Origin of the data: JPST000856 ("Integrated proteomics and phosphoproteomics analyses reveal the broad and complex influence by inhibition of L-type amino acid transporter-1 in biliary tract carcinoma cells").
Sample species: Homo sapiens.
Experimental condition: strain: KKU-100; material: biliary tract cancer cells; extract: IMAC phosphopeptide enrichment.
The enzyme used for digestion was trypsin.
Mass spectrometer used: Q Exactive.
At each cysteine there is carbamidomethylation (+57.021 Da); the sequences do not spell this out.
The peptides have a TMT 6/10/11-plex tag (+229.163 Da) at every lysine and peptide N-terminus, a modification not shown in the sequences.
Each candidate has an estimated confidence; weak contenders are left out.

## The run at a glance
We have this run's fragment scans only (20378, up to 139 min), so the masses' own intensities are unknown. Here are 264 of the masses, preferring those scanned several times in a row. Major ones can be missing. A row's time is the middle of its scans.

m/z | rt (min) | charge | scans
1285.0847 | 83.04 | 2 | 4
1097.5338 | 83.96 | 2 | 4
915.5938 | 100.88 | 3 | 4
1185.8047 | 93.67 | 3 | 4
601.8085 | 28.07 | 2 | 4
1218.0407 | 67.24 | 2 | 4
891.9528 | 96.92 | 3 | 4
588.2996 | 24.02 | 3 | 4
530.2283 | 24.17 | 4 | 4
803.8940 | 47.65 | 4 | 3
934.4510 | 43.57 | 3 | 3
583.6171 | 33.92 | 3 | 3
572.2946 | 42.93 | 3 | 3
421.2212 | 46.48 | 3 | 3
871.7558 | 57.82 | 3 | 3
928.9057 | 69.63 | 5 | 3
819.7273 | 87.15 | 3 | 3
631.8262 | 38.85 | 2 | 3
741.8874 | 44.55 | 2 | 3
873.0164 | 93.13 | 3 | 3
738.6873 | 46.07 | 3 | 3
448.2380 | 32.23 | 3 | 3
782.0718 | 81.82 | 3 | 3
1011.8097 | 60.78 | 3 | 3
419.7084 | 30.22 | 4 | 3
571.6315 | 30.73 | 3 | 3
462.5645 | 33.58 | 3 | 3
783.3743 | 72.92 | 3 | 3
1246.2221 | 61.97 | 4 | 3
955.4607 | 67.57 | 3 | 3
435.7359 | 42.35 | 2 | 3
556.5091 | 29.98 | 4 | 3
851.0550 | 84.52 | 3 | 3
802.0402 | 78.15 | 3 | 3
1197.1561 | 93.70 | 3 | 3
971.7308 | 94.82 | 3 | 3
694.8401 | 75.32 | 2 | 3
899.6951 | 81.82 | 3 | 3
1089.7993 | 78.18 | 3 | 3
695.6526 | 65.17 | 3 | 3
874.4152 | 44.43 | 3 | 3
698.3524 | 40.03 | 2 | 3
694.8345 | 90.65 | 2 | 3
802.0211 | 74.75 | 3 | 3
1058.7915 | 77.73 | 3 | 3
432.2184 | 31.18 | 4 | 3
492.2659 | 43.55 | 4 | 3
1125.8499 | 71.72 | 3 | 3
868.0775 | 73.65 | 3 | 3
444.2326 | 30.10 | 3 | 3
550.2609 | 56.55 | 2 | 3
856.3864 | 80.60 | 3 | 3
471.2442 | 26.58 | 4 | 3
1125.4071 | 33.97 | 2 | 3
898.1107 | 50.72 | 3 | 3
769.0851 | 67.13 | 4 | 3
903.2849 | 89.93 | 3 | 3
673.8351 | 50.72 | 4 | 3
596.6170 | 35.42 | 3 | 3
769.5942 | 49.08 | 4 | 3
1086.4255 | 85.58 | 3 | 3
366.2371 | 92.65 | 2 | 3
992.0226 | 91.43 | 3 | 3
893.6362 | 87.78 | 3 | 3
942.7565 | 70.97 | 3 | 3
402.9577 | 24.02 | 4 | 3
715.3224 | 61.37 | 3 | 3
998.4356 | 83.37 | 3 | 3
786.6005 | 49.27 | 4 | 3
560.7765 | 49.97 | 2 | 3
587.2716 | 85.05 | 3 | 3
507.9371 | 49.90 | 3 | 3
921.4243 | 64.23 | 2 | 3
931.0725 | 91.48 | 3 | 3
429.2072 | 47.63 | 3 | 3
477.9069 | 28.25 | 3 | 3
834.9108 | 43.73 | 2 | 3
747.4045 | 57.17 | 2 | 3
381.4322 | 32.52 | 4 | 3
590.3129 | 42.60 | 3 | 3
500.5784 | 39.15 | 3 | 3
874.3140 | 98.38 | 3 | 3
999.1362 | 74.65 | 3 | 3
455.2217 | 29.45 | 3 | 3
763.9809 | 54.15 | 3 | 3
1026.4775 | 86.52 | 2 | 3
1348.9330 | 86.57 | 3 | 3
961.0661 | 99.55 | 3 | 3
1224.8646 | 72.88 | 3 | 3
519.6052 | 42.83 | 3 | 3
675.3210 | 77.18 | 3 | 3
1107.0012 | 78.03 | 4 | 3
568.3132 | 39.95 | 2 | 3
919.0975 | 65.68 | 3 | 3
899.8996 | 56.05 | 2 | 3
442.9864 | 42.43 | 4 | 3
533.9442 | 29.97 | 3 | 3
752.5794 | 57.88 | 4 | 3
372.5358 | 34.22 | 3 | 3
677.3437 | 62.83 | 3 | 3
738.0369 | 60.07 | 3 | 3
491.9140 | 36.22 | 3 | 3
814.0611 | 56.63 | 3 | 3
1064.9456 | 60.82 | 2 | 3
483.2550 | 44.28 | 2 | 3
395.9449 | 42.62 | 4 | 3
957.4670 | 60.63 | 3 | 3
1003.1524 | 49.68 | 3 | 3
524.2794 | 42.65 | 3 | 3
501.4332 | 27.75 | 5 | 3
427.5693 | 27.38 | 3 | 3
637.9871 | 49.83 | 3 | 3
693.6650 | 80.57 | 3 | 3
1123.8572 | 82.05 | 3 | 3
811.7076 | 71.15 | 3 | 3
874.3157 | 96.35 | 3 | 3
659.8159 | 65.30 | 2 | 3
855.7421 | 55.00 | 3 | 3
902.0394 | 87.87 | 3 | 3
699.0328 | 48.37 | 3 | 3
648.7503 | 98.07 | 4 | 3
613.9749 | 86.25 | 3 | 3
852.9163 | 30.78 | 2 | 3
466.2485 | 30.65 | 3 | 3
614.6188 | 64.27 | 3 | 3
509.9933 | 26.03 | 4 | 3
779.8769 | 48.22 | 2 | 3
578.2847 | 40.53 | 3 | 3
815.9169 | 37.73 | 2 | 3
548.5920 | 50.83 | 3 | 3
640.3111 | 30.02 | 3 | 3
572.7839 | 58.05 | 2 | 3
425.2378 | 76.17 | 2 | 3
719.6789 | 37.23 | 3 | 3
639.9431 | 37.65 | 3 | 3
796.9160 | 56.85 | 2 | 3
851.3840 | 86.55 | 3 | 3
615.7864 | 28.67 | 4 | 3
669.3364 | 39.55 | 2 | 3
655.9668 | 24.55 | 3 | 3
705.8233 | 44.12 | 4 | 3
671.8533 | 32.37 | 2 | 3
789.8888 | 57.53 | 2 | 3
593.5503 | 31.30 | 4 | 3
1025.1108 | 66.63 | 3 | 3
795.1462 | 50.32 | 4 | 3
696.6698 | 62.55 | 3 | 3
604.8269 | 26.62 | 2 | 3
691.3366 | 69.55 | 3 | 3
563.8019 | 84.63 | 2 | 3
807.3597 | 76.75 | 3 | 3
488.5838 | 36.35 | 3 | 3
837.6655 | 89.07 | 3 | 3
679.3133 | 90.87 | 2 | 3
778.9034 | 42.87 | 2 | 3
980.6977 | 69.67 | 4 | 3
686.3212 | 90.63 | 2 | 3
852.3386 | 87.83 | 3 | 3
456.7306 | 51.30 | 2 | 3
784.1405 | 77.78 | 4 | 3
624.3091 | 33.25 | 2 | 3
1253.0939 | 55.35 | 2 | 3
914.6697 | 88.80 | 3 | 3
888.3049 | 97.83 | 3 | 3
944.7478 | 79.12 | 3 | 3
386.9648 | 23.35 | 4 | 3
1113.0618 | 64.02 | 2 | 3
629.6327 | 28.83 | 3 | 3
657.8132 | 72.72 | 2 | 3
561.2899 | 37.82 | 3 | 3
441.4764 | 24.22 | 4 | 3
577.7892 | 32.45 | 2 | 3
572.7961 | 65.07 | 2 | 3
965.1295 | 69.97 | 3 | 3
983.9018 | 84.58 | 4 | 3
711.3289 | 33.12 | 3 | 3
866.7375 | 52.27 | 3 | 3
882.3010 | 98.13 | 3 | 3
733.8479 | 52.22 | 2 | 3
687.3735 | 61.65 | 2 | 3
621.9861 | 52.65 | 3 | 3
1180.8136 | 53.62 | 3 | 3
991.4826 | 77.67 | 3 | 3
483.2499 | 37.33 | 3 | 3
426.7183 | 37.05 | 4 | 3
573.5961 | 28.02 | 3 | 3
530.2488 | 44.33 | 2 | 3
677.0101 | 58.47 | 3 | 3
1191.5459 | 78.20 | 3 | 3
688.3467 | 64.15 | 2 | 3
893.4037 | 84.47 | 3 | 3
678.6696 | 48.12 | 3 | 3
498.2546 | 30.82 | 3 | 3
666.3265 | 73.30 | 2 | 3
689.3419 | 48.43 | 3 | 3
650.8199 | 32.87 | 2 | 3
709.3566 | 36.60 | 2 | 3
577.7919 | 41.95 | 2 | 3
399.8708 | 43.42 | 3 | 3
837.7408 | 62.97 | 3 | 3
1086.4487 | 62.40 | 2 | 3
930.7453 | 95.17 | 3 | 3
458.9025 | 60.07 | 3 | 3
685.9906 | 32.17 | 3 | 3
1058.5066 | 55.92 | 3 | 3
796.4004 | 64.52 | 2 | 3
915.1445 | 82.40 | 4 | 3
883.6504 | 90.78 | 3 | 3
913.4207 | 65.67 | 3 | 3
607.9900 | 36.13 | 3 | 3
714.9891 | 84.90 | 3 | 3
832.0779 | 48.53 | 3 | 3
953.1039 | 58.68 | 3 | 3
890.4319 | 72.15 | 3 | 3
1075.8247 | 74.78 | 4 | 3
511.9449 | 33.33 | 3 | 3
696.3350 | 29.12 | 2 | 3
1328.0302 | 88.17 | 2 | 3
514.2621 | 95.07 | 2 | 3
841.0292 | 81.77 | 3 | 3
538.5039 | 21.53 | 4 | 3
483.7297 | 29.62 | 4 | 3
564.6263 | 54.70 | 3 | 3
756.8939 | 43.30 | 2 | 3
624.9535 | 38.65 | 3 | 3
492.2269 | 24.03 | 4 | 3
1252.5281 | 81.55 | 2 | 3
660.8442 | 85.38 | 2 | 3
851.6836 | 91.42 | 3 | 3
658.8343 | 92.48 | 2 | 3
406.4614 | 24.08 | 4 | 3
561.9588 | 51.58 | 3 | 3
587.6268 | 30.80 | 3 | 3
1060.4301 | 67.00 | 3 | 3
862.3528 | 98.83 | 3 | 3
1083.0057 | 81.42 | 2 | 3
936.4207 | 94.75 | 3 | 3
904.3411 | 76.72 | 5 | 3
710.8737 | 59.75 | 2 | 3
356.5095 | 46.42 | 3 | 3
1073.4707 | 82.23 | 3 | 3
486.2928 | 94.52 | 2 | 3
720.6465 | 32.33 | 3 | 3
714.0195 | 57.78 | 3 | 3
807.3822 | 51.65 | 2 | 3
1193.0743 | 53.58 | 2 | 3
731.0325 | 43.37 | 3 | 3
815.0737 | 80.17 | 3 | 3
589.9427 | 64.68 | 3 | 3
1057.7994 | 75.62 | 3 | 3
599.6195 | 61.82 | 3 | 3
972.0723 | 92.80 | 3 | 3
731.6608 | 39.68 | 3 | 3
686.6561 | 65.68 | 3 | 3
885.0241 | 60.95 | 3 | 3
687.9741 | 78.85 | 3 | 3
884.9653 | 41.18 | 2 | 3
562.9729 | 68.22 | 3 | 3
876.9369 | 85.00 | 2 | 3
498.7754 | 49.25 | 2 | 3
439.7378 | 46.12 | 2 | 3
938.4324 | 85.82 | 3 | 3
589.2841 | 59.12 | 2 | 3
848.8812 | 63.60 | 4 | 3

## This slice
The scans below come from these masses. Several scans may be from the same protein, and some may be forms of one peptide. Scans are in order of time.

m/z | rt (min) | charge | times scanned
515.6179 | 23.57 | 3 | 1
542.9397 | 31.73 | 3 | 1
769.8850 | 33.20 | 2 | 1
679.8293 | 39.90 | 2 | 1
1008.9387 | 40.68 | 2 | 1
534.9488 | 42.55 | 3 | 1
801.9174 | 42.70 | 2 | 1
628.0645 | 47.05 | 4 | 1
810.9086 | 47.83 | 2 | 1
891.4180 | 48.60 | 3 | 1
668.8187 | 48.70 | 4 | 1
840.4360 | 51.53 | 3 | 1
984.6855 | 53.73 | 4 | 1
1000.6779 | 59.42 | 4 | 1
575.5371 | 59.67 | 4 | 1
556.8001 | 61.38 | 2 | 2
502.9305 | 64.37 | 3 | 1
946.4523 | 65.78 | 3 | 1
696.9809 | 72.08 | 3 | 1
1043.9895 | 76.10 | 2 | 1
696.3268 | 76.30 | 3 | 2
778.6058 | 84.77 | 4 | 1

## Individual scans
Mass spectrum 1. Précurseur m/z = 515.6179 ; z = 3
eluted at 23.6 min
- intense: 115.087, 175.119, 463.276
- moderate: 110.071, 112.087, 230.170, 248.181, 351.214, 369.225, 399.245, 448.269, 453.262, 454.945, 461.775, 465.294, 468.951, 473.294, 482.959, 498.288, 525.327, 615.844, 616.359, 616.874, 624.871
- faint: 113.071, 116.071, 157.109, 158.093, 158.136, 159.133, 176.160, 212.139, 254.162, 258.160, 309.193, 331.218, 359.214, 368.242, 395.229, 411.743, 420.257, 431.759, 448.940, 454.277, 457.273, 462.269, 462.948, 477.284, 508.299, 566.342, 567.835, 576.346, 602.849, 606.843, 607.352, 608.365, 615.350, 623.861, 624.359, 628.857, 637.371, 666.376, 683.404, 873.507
Call: ERPART[Phospho]PPRR (confidence 99%)
Peak annotations:
175.119 y1
112.087 Imm-R-NH3
498.288 b2-NH3
230.170 whole tag
461.775 b6-H3PO4(2+)
525.327 y4
351.214 internal PPR
482.959 precursor-H3PO4(3+)
157.109 y1-H2O
411.743 b5-NH3(2+)
508.299 y4-NH3
359.214 b1
683.404 b4
158.093 y1-NH3
608.365 y5-H3PO4
666.376 b4-NH3
420.257 b5(2+)
331.218 y2
258.160 b2(2+)

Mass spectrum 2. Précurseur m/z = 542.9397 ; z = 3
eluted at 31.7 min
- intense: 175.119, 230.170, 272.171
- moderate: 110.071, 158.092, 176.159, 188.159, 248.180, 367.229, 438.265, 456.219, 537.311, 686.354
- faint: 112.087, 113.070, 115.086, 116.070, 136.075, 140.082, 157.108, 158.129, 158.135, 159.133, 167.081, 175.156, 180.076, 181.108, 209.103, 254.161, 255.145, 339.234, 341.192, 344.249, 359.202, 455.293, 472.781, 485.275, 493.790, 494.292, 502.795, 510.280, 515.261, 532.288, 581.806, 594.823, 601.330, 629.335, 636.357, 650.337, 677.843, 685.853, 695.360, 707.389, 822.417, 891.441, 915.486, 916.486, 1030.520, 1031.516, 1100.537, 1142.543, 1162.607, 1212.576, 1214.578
Call: HAYKDDS[Phospho]PR (confidence 99%)
Peak annotations:
272.171 y2
230.170 whole tag
175.119 y1
456.219 y4-H3PO4
367.229 b1
110.071 Imm-H
438.265 b2
537.311 b5(2+)
158.092 y1-NH3
112.087 Imm-R-NH3
255.145 y2-NH3
339.234 a1
510.280 precursor-H3PO4(3+)
594.823 b6(2+)
341.192 y3-H3PO4
629.335 b7-H3PO4(2+)
254.161 y2-H2O
601.330 b3
157.108 y1-H2O
707.389 internal AYKD
581.806 y8-H3PO4(2+)
136.075 Imm-Y
1162.607 y8-H3PO4
636.357 internal YKD

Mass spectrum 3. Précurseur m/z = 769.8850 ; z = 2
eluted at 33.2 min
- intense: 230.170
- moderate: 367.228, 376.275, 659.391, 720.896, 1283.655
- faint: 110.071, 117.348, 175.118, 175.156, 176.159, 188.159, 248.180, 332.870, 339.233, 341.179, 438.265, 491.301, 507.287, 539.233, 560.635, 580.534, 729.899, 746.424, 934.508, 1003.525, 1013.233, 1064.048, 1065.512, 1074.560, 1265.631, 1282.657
Call: HAS[Phospho]TSSPADK (confidence 85%); HASTS[Phospho]SPADK (confidence 5%)
Peak annotations, assuming the first:
230.170 whole tag
376.275 y1
367.228 b1
659.391 y4
720.896 precursor-H3PO4(2+)
1074.560 y9-H3PO4
339.233 a1
438.265 b2
491.301 y2
110.071 Imm-H
1065.512 b9-H3PO4
507.287 b3-H3PO4
934.508 y7
746.424 y5
1003.525 y8-H3PO4

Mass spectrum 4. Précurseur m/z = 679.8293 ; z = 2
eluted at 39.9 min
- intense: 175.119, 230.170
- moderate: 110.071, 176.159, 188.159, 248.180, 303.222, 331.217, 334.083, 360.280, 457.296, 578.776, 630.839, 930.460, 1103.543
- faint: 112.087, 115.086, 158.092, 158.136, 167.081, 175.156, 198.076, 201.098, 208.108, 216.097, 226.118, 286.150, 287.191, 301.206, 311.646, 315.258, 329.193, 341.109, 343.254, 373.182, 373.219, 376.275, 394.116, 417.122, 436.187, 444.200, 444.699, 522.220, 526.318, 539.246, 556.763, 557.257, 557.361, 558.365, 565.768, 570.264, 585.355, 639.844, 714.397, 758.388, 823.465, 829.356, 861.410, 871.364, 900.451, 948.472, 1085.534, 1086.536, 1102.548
Call: TPSS[Phospho]SSLSQR (confidence 25%); TPS[Phospho]SSSLSQR (confidence 25%); TPSSS[Phospho]SLSQR (confidence 25%); TPSSSS[Phospho]LSQR (confidence 15%); something unlisted (confidence 10%)
Peak annotations, assuming the first:
230.170 whole tag
175.119 y1
331.217 b1
930.460 y9-H3PO4
630.839 precursor-H3PO4(2+)
303.222 a1
112.087 Imm-R-NH3
158.092 y1-NH3
758.388 b6-H3PO4
286.150 y2-NH3
373.182 y3-NH3

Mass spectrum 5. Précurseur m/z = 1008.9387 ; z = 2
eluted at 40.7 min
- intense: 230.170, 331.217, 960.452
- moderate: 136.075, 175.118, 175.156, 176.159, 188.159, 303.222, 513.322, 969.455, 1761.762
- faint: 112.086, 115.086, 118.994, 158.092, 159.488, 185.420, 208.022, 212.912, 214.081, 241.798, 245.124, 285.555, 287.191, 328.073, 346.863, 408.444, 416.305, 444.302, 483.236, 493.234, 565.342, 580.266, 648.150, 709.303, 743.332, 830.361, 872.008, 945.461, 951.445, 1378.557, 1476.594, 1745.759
Call: TLS[Phospho]GSGSGSGSSYSGSSSR (confidence 65%); TLSGS[Phospho]GSGSGSSYSGSSSR (confidence 10%); TLSGSGS[Phospho]GSGSSYSGSSSR (confidence 5%); something unlisted (confidence 20%)
Peak annotations, assuming the first:
230.170 whole tag
331.217 b1
303.222 a1
513.322 b3-H3PO4
175.118 y1
136.075 Imm-Y
158.092 y1-NH3
112.086 Imm-R-NH3
444.302 b2
580.266 y6
416.305 a2
493.234 y5
245.124 y2-NH3
743.332 y7
830.361 y8

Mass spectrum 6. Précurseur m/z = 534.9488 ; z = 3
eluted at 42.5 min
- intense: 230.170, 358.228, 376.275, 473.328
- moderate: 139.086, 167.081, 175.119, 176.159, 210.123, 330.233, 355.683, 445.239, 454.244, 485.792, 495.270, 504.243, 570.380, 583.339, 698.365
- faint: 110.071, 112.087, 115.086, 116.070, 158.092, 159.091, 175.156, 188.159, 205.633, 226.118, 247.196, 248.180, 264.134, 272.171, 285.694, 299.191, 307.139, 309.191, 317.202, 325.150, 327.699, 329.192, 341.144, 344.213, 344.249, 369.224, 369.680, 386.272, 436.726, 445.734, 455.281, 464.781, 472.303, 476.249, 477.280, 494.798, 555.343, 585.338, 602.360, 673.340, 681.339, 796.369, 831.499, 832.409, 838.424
Call: QPQDAS[Phospho]PPPK (confidence 99%)
Peak annotations:
473.328 y2
358.228 b1
230.170 whole tag
376.275 y1
698.365 b4
570.380 y3
583.339 b3
330.233 a1
285.694 y3(2+)
838.424 b6-H3PO4
555.343 a3
341.144 internal PQD
455.281 b2
681.339 b4-NH3

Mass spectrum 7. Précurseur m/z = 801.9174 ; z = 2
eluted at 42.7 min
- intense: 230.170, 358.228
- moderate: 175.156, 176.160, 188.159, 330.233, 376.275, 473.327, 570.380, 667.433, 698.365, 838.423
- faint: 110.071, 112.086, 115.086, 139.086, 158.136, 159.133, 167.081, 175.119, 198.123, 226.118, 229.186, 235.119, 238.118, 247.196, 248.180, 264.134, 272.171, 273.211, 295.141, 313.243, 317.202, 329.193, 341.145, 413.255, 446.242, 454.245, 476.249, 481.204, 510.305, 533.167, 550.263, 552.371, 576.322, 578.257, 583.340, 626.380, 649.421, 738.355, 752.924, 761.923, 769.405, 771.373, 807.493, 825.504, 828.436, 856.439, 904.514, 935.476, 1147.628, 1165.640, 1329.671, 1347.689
Same neutral mass as scan 6, in a different charge state and at about the same time. Shared peaks include scan 6's b1, b3, b4, y1, y2 and y3.
Call: QPQDAS[Phospho]PPPK (confidence 99%)
Peak annotations:
230.170 whole tag
358.228 b1
667.433 y4
570.380 y3
376.275 y1
330.233 a1
473.327 y2
698.365 b4
838.423 b6-H3PO4
341.145 internal PQD
226.118 internal PQ
1147.628 y9-H3PO4
752.924 precursor-H3PO4(2+)
552.371 y3-H2O
769.405 b5
807.493 y6-H3PO4
935.476 b7-H3PO4
198.123 internal PQ-CO
583.340 b3
649.421 y4-H2O

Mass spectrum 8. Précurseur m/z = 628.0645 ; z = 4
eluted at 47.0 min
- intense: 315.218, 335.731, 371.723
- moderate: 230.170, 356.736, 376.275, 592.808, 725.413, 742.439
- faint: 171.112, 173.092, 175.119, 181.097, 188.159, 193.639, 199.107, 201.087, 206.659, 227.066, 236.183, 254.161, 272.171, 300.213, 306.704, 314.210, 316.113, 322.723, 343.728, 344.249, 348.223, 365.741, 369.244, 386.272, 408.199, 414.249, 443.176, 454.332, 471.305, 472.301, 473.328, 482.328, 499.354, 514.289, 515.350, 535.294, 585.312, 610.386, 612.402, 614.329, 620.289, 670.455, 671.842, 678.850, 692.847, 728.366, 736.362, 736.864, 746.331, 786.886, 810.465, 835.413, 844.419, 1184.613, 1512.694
Call: RIQDPTEDAEAEDT[Phospho]PRK (confidence 99%)
Peak annotations:
371.723 b4(2+)
315.218 y3(2+)
230.170 whole tag
592.808 b8(2+)
742.439 b4
376.275 y1
725.413 b4-NH3
356.736 y4-H3PO4(2+)
482.328 b2-NH3
314.210 b3(2+)
692.847 b10(2+)
835.413 y13-H3PO4(2+)
614.329 y9-H3PO4(2+)
499.354 b2
612.402 y3-NH3
443.176 internal DPTE
254.161 internal PR
193.639 b1(2+)
306.704 y3-NH3(2+)
610.386 b3-NH3
414.249 y5-H3PO4(2+)
201.087 internal AE
171.112 internal PT-CO
181.097 internal PT-H2O
386.272 b1
671.842 y10-H3PO4(2+)
199.107 internal PT
535.294 b7(2+)
514.289 y7-H3PO4(2+)
515.350 y2-NH3
316.113 internal EDA
1184.613 b8
786.886 y12-H3PO4(2+)
173.092 internal AE-CO
736.864 y11-H3PO4(2+) 13C
728.366 b11(2+)
736.362 y11-H3PO4(2+)

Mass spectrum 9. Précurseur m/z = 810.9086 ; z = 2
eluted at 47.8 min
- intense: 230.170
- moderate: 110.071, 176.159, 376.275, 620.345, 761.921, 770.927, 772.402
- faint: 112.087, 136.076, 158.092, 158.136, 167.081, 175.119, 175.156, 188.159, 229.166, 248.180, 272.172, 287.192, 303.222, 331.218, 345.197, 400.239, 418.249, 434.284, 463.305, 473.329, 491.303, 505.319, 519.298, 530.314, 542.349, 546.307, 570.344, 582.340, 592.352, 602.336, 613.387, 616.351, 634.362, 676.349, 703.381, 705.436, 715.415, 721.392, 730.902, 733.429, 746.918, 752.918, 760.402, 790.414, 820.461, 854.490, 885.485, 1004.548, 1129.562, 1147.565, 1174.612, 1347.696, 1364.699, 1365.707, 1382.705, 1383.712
Call: TSTTLSS[Phospho]EEK (confidence 80%); TSTTLS[Phospho]SEEK (confidence 15%)
Peak annotations, assuming the first:
230.170 whole tag
376.275 y1
620.345 b4
761.921 precursor-H3PO4(2+)
733.429 b5
418.249 b2
331.218 b1
505.319 y2
519.298 b3
602.336 b4-H2O
303.222 a1
634.362 y3
820.461 b6
592.352 a4
705.436 a5
400.239 b2-H2O
790.414 y5-H3PO4
715.415 b5-H2O
491.303 a3
703.381 y4-H3PO4
616.351 y3-H2O
1147.565 b9-H3PO4
1004.548 y7-H3PO4

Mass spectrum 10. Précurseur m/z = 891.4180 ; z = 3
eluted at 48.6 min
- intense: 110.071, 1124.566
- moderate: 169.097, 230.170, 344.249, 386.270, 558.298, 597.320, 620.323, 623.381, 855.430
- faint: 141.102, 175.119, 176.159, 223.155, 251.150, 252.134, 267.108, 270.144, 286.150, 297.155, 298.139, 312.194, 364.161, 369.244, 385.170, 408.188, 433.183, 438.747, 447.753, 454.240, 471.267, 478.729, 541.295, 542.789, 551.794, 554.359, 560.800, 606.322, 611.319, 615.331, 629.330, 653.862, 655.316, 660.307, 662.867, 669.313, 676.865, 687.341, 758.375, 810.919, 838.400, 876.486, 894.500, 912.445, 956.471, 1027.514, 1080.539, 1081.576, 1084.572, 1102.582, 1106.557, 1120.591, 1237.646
Call: RPAS[Phospho]PSS[Phospho]PEHLPATPAESPAQR (confidence 60%); RPAS[Phospho]PS[Phospho]SPEHLPATPAESPAQR (confidence 35%)
Peak annotations, assuming the first:
1124.566 y11
110.071 Imm-H
855.430 y8
623.381 b4-H3PO4
386.270 b1
558.298 y5
230.170 whole tag
169.097 internal PA
175.119 y1
471.267 y4
454.240 y4-NH3
223.155 internal HL-CO
270.144 internal PAT
141.102 internal PA-CO
956.471 y9
312.194 b4-H3PO4(2+)
1237.646 y12
251.150 internal HL
1027.514 y10
364.161 internal PEH
758.375 y7
687.341 y6
298.139 internal PAE
1106.557 y11-H2O
669.313 b10-H3PO4(2+)
297.155 internal PAQ
385.170 internal PAES
554.359 b3
838.400 y8-NH3
267.108 internal EH
252.134 internal PAT-H2O
286.150 y2-NH3

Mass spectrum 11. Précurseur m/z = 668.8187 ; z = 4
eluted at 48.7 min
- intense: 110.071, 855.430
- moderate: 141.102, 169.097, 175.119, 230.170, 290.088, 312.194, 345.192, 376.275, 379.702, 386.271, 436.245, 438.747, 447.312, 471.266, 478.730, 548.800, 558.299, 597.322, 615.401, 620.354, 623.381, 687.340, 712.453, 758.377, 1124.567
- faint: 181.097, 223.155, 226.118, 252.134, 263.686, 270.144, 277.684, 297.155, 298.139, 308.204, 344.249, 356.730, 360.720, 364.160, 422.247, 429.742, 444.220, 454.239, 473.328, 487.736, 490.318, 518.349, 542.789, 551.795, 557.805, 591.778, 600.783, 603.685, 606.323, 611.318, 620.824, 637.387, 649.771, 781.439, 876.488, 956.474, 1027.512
Call: RPAS[Phospho]PS[Phospho]SPEHLPATPAESPAQR (confidence 65%); RPAS[Phospho]PSS[Phospho]PEHLPATPAESPAQR (confidence 35%)
Peak annotations, assuming the first:
110.071 Imm-H
855.430 y8
312.194 b4-H3PO4(2+)
169.097 internal PA
230.170 whole tag
558.299 y5
141.102 internal PA-CO
1124.567 y11
623.381 b4-H3PO4
758.377 y7
386.271 b1
687.340 y6
175.119 y1
471.266 y4
454.239 y4-NH3
252.134 internal PAT-H2O
600.783 b9-H3PO4(2+)
270.144 internal PAT
956.474 y9
277.684 b3(2+)
487.736 b7-H3PO4(2+)
1027.512 y10
649.771 b9(2+)
360.720 b5-H3PO4(2+)
444.220 b6-H3PO4(2+)
297.155 internal PAQ
364.160 internal PEH
298.139 internal PAE

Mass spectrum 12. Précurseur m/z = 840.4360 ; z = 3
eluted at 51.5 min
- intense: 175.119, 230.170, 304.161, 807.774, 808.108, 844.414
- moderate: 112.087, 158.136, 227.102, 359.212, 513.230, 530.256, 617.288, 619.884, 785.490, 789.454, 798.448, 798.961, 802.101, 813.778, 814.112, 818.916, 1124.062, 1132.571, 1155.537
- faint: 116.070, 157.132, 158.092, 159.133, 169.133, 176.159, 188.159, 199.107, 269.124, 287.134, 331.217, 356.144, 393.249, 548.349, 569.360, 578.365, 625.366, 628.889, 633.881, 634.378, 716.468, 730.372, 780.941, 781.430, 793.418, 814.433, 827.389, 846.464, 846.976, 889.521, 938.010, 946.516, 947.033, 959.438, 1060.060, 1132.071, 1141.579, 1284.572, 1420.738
Call: EKS[Phospho]PVREPVDNLSPEER (confidence 99%)
Peak annotations:
844.414 y7
175.119 y1
304.161 y2
808.108 precursor-H3PO4(3+) 13C
230.170 whole tag
807.774 precursor-H3PO4(3+)
785.490 b3-H3PO4
789.454 b10-H3PO4(2+)
513.230 y4-NH3
227.102 internal EP
530.256 y4
818.916 y14(2+)
359.212 b1
617.288 y5
112.087 Imm-R-NH3
393.249 b3-H3PO4(2+)
158.092 y1-NH3
569.360 b6-H3PO4(2+)
356.144 internal PEE
199.107 internal EP-CO
827.389 y7-NH3
634.378 b7-H3PO4(2+) 13C
730.372 y6
959.438 y8
287.134 y2-NH3
716.468 b2
331.217 a1
633.881 b7-H3PO4(2+)

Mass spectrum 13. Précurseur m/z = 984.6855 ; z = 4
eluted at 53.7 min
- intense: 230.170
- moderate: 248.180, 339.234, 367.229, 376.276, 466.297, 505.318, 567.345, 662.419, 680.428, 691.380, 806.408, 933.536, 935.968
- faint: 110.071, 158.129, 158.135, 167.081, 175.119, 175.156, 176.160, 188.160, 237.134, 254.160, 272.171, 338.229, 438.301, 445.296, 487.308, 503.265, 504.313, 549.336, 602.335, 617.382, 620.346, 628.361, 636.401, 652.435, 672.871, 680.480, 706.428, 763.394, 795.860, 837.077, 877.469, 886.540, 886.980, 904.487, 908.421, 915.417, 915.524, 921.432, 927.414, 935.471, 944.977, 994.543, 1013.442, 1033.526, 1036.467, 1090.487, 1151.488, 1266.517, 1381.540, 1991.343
Call: HVTLPSS[Phospho]PRSNT[Phospho]PM[Oxidation]GDKDDDDDDDADEK (confidence 55%); HVTLPSS[Phospho]PRS[Phospho]NTPM[Oxidation]GDKDDDDDDDADEK (confidence 20%); HVTLPS[Phospho]SPRSNT[Phospho]PM[Oxidation]GDKDDDDDDDADEK (confidence 10%); HVTLPSSPRS[Phospho]NT[Phospho]PM[Oxidation]GDKDDDDDDDADEK (confidence 10%)
Peak annotations, assuming the first:
230.170 whole tag
505.318 y2
367.229 b1
680.428 b4
466.297 b2
567.345 b3
376.276 y1
806.408 y5
691.380 y4
933.536 b7-H3PO4
339.234 a1
662.419 b4-H2O
921.432 y6
549.336 b3-H2O
1036.467 y7
1266.517 y9
1381.540 y10
620.346 y3
487.308 y2-H2O
1151.488 y8
110.071 Imm-H
652.435 a4
438.301 a2
927.414 y12(2+)
602.335 y3-H2O
1013.442 y14(2+)
254.160 internal PR

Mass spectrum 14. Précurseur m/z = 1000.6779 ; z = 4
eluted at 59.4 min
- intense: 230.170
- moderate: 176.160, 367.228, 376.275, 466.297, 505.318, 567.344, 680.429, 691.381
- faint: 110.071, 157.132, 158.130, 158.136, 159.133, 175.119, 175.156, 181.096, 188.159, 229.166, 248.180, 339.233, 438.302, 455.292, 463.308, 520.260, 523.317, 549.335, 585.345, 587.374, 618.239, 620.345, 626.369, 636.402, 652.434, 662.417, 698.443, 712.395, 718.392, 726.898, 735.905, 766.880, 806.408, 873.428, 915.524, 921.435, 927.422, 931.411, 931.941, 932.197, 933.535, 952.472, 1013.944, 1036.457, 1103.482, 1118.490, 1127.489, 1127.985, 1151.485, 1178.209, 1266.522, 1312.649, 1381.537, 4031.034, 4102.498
Call: HVTLPSS[Phospho]PRS[Phospho]NT[Phospho]PMGDKDDDDDDDADEK (confidence 70%); HVTLPS[Phospho]SPRS[Phospho]NT[Phospho]PMGDKDDDDDDDADEK (confidence 15%)
Peak annotations, assuming the first:
230.170 whole tag
367.228 b1
505.318 y2
376.275 y1
680.429 b4
567.344 b3
466.297 b2
691.381 y4
339.233 a1
806.408 y5
933.535 b7-H3PO4
662.417 b4-H2O
1036.457 y7
110.071 Imm-H
921.435 y6
549.335 b3-H2O
620.345 y3
1151.485 y8
1266.522 y9
652.434 a4
927.422 y12(2+)
1381.537 y10
438.302 a2
1127.489 y16(2+)
1118.490 y16-H2O(2+)
873.428 internal PMGDKD

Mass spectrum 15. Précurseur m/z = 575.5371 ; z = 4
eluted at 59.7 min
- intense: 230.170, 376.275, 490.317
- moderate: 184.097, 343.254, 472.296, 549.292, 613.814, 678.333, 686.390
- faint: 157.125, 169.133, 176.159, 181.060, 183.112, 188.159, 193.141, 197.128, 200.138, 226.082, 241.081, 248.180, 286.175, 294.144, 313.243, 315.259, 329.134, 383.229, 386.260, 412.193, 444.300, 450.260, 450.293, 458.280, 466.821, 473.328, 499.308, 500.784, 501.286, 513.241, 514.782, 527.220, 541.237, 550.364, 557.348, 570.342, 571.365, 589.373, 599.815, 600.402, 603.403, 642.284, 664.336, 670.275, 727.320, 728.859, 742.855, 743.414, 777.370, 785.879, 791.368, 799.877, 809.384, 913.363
Call: LEVN[Deamidated]GRES[Phospho]EEENLNK (confidence 90%)
Peak annotations:
230.170 whole tag
490.317 y2
376.275 y1
472.296 b2
686.390 b4
343.254 b1
613.814 b9-H3PO4(2+)
549.292 b8-H3PO4(2+)
678.333 b10-H3PO4(2+)
571.365 b3
799.877 b12-H3PO4(2+)
315.259 a1
603.403 y3
742.855 b11-H3PO4(2+)
444.300 a2
450.260 b6(2+)
514.782 b7(2+)
727.320 b10(2+)
743.414 b5

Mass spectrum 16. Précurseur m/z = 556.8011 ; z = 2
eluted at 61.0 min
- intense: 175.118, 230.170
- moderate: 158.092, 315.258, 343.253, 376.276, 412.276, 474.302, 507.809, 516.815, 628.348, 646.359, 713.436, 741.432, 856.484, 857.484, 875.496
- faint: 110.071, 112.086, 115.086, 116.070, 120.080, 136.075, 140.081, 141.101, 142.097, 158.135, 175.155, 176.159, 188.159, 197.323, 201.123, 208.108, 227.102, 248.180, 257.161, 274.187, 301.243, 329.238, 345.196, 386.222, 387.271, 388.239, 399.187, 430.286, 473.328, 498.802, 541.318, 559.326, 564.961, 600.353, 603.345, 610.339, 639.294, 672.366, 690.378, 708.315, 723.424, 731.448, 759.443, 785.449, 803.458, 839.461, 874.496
Call: IS[Phospho]ESLVR (confidence 99%)
Peak annotations:
230.170 whole tag
175.118 y1
628.348 b4-H3PO4
507.809 precursor-H3PO4(2+)
474.302 y4
741.432 b5-H3PO4
315.258 a1
158.092 y1-NH3
343.253 b1
412.276 b2-H3PO4
541.318 b3-H3PO4
672.366 y6-H3PO4
708.315 b4-H2O
257.161 y2-NH3
112.086 Imm-R-NH3
274.187 y2
603.345 y5
387.271 y3
639.294 b3

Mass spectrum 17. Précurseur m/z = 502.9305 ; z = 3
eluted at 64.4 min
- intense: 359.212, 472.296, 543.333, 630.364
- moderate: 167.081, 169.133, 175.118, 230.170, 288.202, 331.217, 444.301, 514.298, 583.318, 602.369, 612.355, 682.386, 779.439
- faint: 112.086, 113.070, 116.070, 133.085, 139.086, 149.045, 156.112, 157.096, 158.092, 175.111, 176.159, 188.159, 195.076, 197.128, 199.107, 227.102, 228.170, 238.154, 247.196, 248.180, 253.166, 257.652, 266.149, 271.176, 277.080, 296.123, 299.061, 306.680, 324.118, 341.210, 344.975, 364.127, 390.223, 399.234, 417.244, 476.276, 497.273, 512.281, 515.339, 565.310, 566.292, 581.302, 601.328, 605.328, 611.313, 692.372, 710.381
Call: ELASPVS[Phospho]PELR (confidence 99%)
Peak annotations:
472.296 b2
359.212 b1
543.333 b3
630.364 b4
288.202 y2
682.386 y6-H3PO4
612.355 b4-H2O
514.298 y4
583.318 y5-H3PO4
175.118 y1
444.301 a2
230.170 whole tag
779.439 y7-H3PO4
331.217 a1
602.369 a4
169.133 internal PV-CO
515.339 a3
417.244 y3
271.176 y2-NH3
158.092 y1-NH3
227.102 internal PE
399.234 y3-H2O
197.128 internal PV
257.652 y4(2+)
199.107 internal PE-CO
497.273 y4-NH3
112.086 Imm-R-NH3
390.223 y7-H3PO4(2+)
364.127 internal PVS[Phospho]

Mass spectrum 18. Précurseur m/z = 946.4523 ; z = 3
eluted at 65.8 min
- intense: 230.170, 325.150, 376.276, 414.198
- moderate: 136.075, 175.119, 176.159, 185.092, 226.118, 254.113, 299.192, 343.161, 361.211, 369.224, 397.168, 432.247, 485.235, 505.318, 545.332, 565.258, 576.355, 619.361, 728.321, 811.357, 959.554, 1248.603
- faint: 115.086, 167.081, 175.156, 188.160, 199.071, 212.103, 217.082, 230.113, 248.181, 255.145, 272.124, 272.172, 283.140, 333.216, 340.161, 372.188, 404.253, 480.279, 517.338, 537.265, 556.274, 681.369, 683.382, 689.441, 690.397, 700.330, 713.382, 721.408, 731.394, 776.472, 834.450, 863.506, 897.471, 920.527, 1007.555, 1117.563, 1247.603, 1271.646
Call: S[Phospho]PAYTPQNLDSESESGSSIAEK with an M+2 precursor (confidence 90%); S[Phospho]PAYTPQN[Deamidated]LDSESESGSSIAEK with an M+1 precursor (confidence 5%)
Peak annotations, assuming the first:
230.170 whole tag
376.276 y1
576.355 y3
811.357 b5-H2O
343.161 internal NLD
397.168 b1
505.318 y2
728.321 b4
565.258 b3
136.075 Imm-Y
340.161 internal PQN
700.330 a4
1007.555 y8
776.472 y5
731.394 b5-H3PO4
537.265 a3
689.441 y4
920.527 y7
863.506 y6

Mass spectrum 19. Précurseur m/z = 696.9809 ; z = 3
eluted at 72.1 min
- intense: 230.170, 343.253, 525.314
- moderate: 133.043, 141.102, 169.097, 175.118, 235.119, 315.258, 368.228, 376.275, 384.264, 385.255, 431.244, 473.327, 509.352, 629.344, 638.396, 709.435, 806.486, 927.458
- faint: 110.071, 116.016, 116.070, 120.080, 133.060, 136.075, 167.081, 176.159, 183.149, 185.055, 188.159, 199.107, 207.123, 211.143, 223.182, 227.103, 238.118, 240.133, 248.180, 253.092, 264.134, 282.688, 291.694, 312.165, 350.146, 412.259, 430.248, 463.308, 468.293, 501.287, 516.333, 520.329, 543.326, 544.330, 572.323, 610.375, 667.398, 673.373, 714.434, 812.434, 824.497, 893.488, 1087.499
Call: LPSTS[Phospho]DDCPAIGT[Phospho]PLR (confidence 35%); LPS[Phospho]TSDDCPAIGT[Phospho]PLR (confidence 30%); LPST[Phospho]SDDCPAIGT[Phospho]PLR (confidence 30%)
Peak annotations, assuming the first:
230.170 whole tag
343.253 b1
525.314 y5-H3PO4
385.255 y3
806.486 y8-H3PO4
175.118 y1
315.258 a1
133.043 Imm-C(cam)
927.458 b7-H3PO4
709.435 y7-H3PO4
638.396 y6-H3PO4
368.228 y3-NH3
610.375 b4-H2O
812.434 b6-H3PO4
468.293 y4-H3PO4
1087.499 b8-H3PO4

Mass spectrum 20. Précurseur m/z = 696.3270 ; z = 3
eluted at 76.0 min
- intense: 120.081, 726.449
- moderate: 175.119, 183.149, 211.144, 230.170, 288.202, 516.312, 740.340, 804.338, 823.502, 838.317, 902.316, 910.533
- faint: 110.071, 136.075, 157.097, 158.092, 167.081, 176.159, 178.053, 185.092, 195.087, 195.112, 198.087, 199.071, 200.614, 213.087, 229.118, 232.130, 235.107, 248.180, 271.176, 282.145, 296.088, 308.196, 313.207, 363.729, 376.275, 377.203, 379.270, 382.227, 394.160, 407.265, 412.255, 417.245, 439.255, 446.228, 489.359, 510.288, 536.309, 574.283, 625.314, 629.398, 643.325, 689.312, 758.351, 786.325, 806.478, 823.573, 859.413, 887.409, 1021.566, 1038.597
Call: M[Oxidation]S[Phospho]QDDFQSPPIVELR (confidence 99%)
Peak annotations:
120.081 Imm-F
726.449 y6
823.502 y7
288.202 y2
230.170 whole tag
910.533 y8
183.149 internal PI-CO
211.144 internal PI
175.119 y1
804.338 b5-H3PO4
516.312 y4
902.316 b5
838.317 b5-CH4SO
629.398 y5
574.283 b3-H3PO4
377.203 b1
407.265 internal PPIV
446.228 b2-H3PO4
157.097 internal SP-CO
536.309 internal PPIVE
158.092 y1-NH3
439.255 internal PIVE
412.255 y7(2+)
1021.566 y9-NH3
185.092 internal SP
308.196 internal PPI
229.118 internal VE
417.245 y3
806.478 y7-NH3
363.729 y6(2+)
167.081 internal SP-H2O
282.145 internal SPP
271.176 y2-NH3
200.614 y3-NH3(2+)
1038.597 y9
195.112 internal PP
689.312 b4-H3PO4

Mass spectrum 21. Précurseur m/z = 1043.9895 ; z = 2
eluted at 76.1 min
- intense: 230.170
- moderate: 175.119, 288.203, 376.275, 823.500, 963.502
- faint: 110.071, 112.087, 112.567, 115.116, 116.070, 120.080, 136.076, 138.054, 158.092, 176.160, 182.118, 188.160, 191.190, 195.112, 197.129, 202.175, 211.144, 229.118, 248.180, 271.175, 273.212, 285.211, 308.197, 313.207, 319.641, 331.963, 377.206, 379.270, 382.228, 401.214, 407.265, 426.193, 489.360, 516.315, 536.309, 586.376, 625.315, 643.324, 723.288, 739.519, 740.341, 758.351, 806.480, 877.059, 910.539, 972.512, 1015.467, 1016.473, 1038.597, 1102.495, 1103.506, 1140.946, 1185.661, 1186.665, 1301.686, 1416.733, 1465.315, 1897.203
The same neutral mass as scan 20, in a different charge state and at about the same time. Recurring here: that scan's b1, y1, y2, y4, y7, y8 and y9.
Call: M[Oxidation]S[Phospho]QDDFQSPPIVELR (confidence 99%)
Peak annotations:
230.170 whole tag
175.119 y1
288.203 y2
823.500 y7
1186.665 y10 13C
806.480 y7-NH3
910.539 y8
120.080 Imm-F
407.265 internal PPIV
1185.661 y10
536.309 internal PPIVE
308.197 internal PPI
271.175 y2-NH3
1038.597 y9
158.092 y1-NH3
723.288 b4-CH4SO
377.206 b1
112.087 Imm-R-NH3
516.315 y4

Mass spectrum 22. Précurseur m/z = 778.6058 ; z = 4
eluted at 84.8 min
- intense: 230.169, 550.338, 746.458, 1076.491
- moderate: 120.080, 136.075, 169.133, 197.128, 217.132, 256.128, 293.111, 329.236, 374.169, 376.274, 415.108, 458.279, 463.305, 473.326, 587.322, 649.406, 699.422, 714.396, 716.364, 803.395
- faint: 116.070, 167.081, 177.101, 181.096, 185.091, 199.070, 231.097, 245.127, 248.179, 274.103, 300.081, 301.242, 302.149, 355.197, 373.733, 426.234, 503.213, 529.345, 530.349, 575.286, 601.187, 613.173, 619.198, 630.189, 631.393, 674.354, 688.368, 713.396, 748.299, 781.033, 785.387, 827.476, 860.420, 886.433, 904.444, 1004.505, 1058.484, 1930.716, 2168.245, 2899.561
Call: VEEESTGDPFGFDS[Phospho]DDESLPVSSK (confidence 55%); VEEESTGDPFGFDSDDES[Phospho]LPVSSK (confidence 45%)
Peak annotations, assuming the first:
550.338 y3
746.458 y5
1076.491 b8
230.169 whole tag
376.274 y1
169.133 internal PV-CO
463.305 y2
587.322 b3
649.406 y4
716.364 b4
120.080 Imm-F
458.279 b2
197.128 internal PV
329.236 b1
803.395 b5
217.132 internal PF-CO
785.387 b5-H2O
1058.484 b8-H2O
301.242 a1
302.149 internal PFG
245.127 internal PF
886.433 b6-H2O
688.368 a4
904.444 b6
373.733 y5(2+)
274.103 internal TGD
631.393 y4-H2O

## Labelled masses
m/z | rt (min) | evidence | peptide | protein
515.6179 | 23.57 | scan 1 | ERPART[Phospho]PPRR | ZC3H18
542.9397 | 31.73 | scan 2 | HAYKDDS[Phospho]PR | AKAP17A
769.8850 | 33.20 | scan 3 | HAS[Phospho]TSSPADK (site uncertain) | UBR4
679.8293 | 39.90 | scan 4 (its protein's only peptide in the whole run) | TPSS[Phospho]SSLSQR (site uncertain) | RACGAP1 (rests on one peptide)
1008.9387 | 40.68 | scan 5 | TLS[Phospho]GSGSGSGSSYSGSSSR (site uncertain) | ZC3H18
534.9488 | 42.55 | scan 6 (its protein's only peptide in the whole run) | QPQDAS[Phospho]PPPK | DNMBP (rests on one peptide)
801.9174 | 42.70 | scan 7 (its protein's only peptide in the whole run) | QPQDAS[Phospho]PPPK | DNMBP (rests on one peptide)
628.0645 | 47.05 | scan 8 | RIQDPTEDAEAEDT[Phospho]PRK | NSD2
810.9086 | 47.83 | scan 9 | TSTTLSS[Phospho]EEK (site uncertain) | NSD2
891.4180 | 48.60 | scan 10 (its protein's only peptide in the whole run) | RPAS[Phospho]PSS[Phospho]PEHLPATPAESPAQR (site uncertain) | SUDS3 (rests on one peptide)
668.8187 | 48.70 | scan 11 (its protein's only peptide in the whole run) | RPAS[Phospho]PS[Phospho]SPEHLPATPAESPAQR (site uncertain) | SUDS3 (rests on one peptide)
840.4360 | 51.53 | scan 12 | EKS[Phospho]PVREPVDNLSPEER | RBM23
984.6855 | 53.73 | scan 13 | HVTLPSS[Phospho]PRSNT[Phospho]PM[Oxidation]GDKDDDDDDDADEK (site uncertain) | UBR4
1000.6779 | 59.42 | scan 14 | HVTLPSS[Phospho]PRS[Phospho]NT[Phospho]PMGDKDDDDDDDADEK (site uncertain) | UBR4
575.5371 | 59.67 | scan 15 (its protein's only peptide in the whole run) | LEVN[Deamidated]GRES[Phospho]EEENLNK | STAU1 (rests on one peptide)
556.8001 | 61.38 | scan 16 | IS[Phospho]ESLVR | UBR4
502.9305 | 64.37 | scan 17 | ELASPVS[Phospho]PELR | UBR4
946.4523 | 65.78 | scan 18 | S[Phospho]PAYTPQNLDSESESGSSIAEK with an M+2 precursor | MED1
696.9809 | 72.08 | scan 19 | LPSTS[Phospho]DDCPAIGT[Phospho]PLR (site uncertain) | MED1
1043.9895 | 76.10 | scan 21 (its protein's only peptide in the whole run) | M[Oxidation]S[Phospho]QDDFQSPPIVELR | ELMO2 (rests on one peptide)
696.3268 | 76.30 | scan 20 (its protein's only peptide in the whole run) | M[Oxidation]S[Phospho]QDDFQSPPIVELR | ELMO2 (rests on one peptide)
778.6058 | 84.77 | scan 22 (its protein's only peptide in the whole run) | VEEESTGDPFGFDS[Phospho]DDESLPVSSK (site uncertain) | WAPL (rests on one peptide)

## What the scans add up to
- Scans 1 and 5: 2 peptides of Zinc finger CCCH domain-containing protein 18 (ZC3H18, Q86VM9). These scans cover residues 672-681 and 683-701 of its 953 residues.
- Scans 3, 13, 14, 16 and 17: 4 peptides of E3 ubiquitin-protein ligase UBR4 (UBR4, Q5T4S7). These scans cover residues 175-185, 1751-1767 and 2713-2740 of its 5183 residues.
- Scans 8 and 9: 2 peptides of Histone-lysine N-methyltransferase NSD2 (NSD2, O96028). These scans cover residues 531-547 and 1208-1217 of its 1365 residues.
- Scans 18 and 19: 2 peptides of Mediator of RNA polymerase II transcription subunit 1 (MED1, Q15648). These scans cover residues 793-808 and 1453-1474 of its 1581 residues.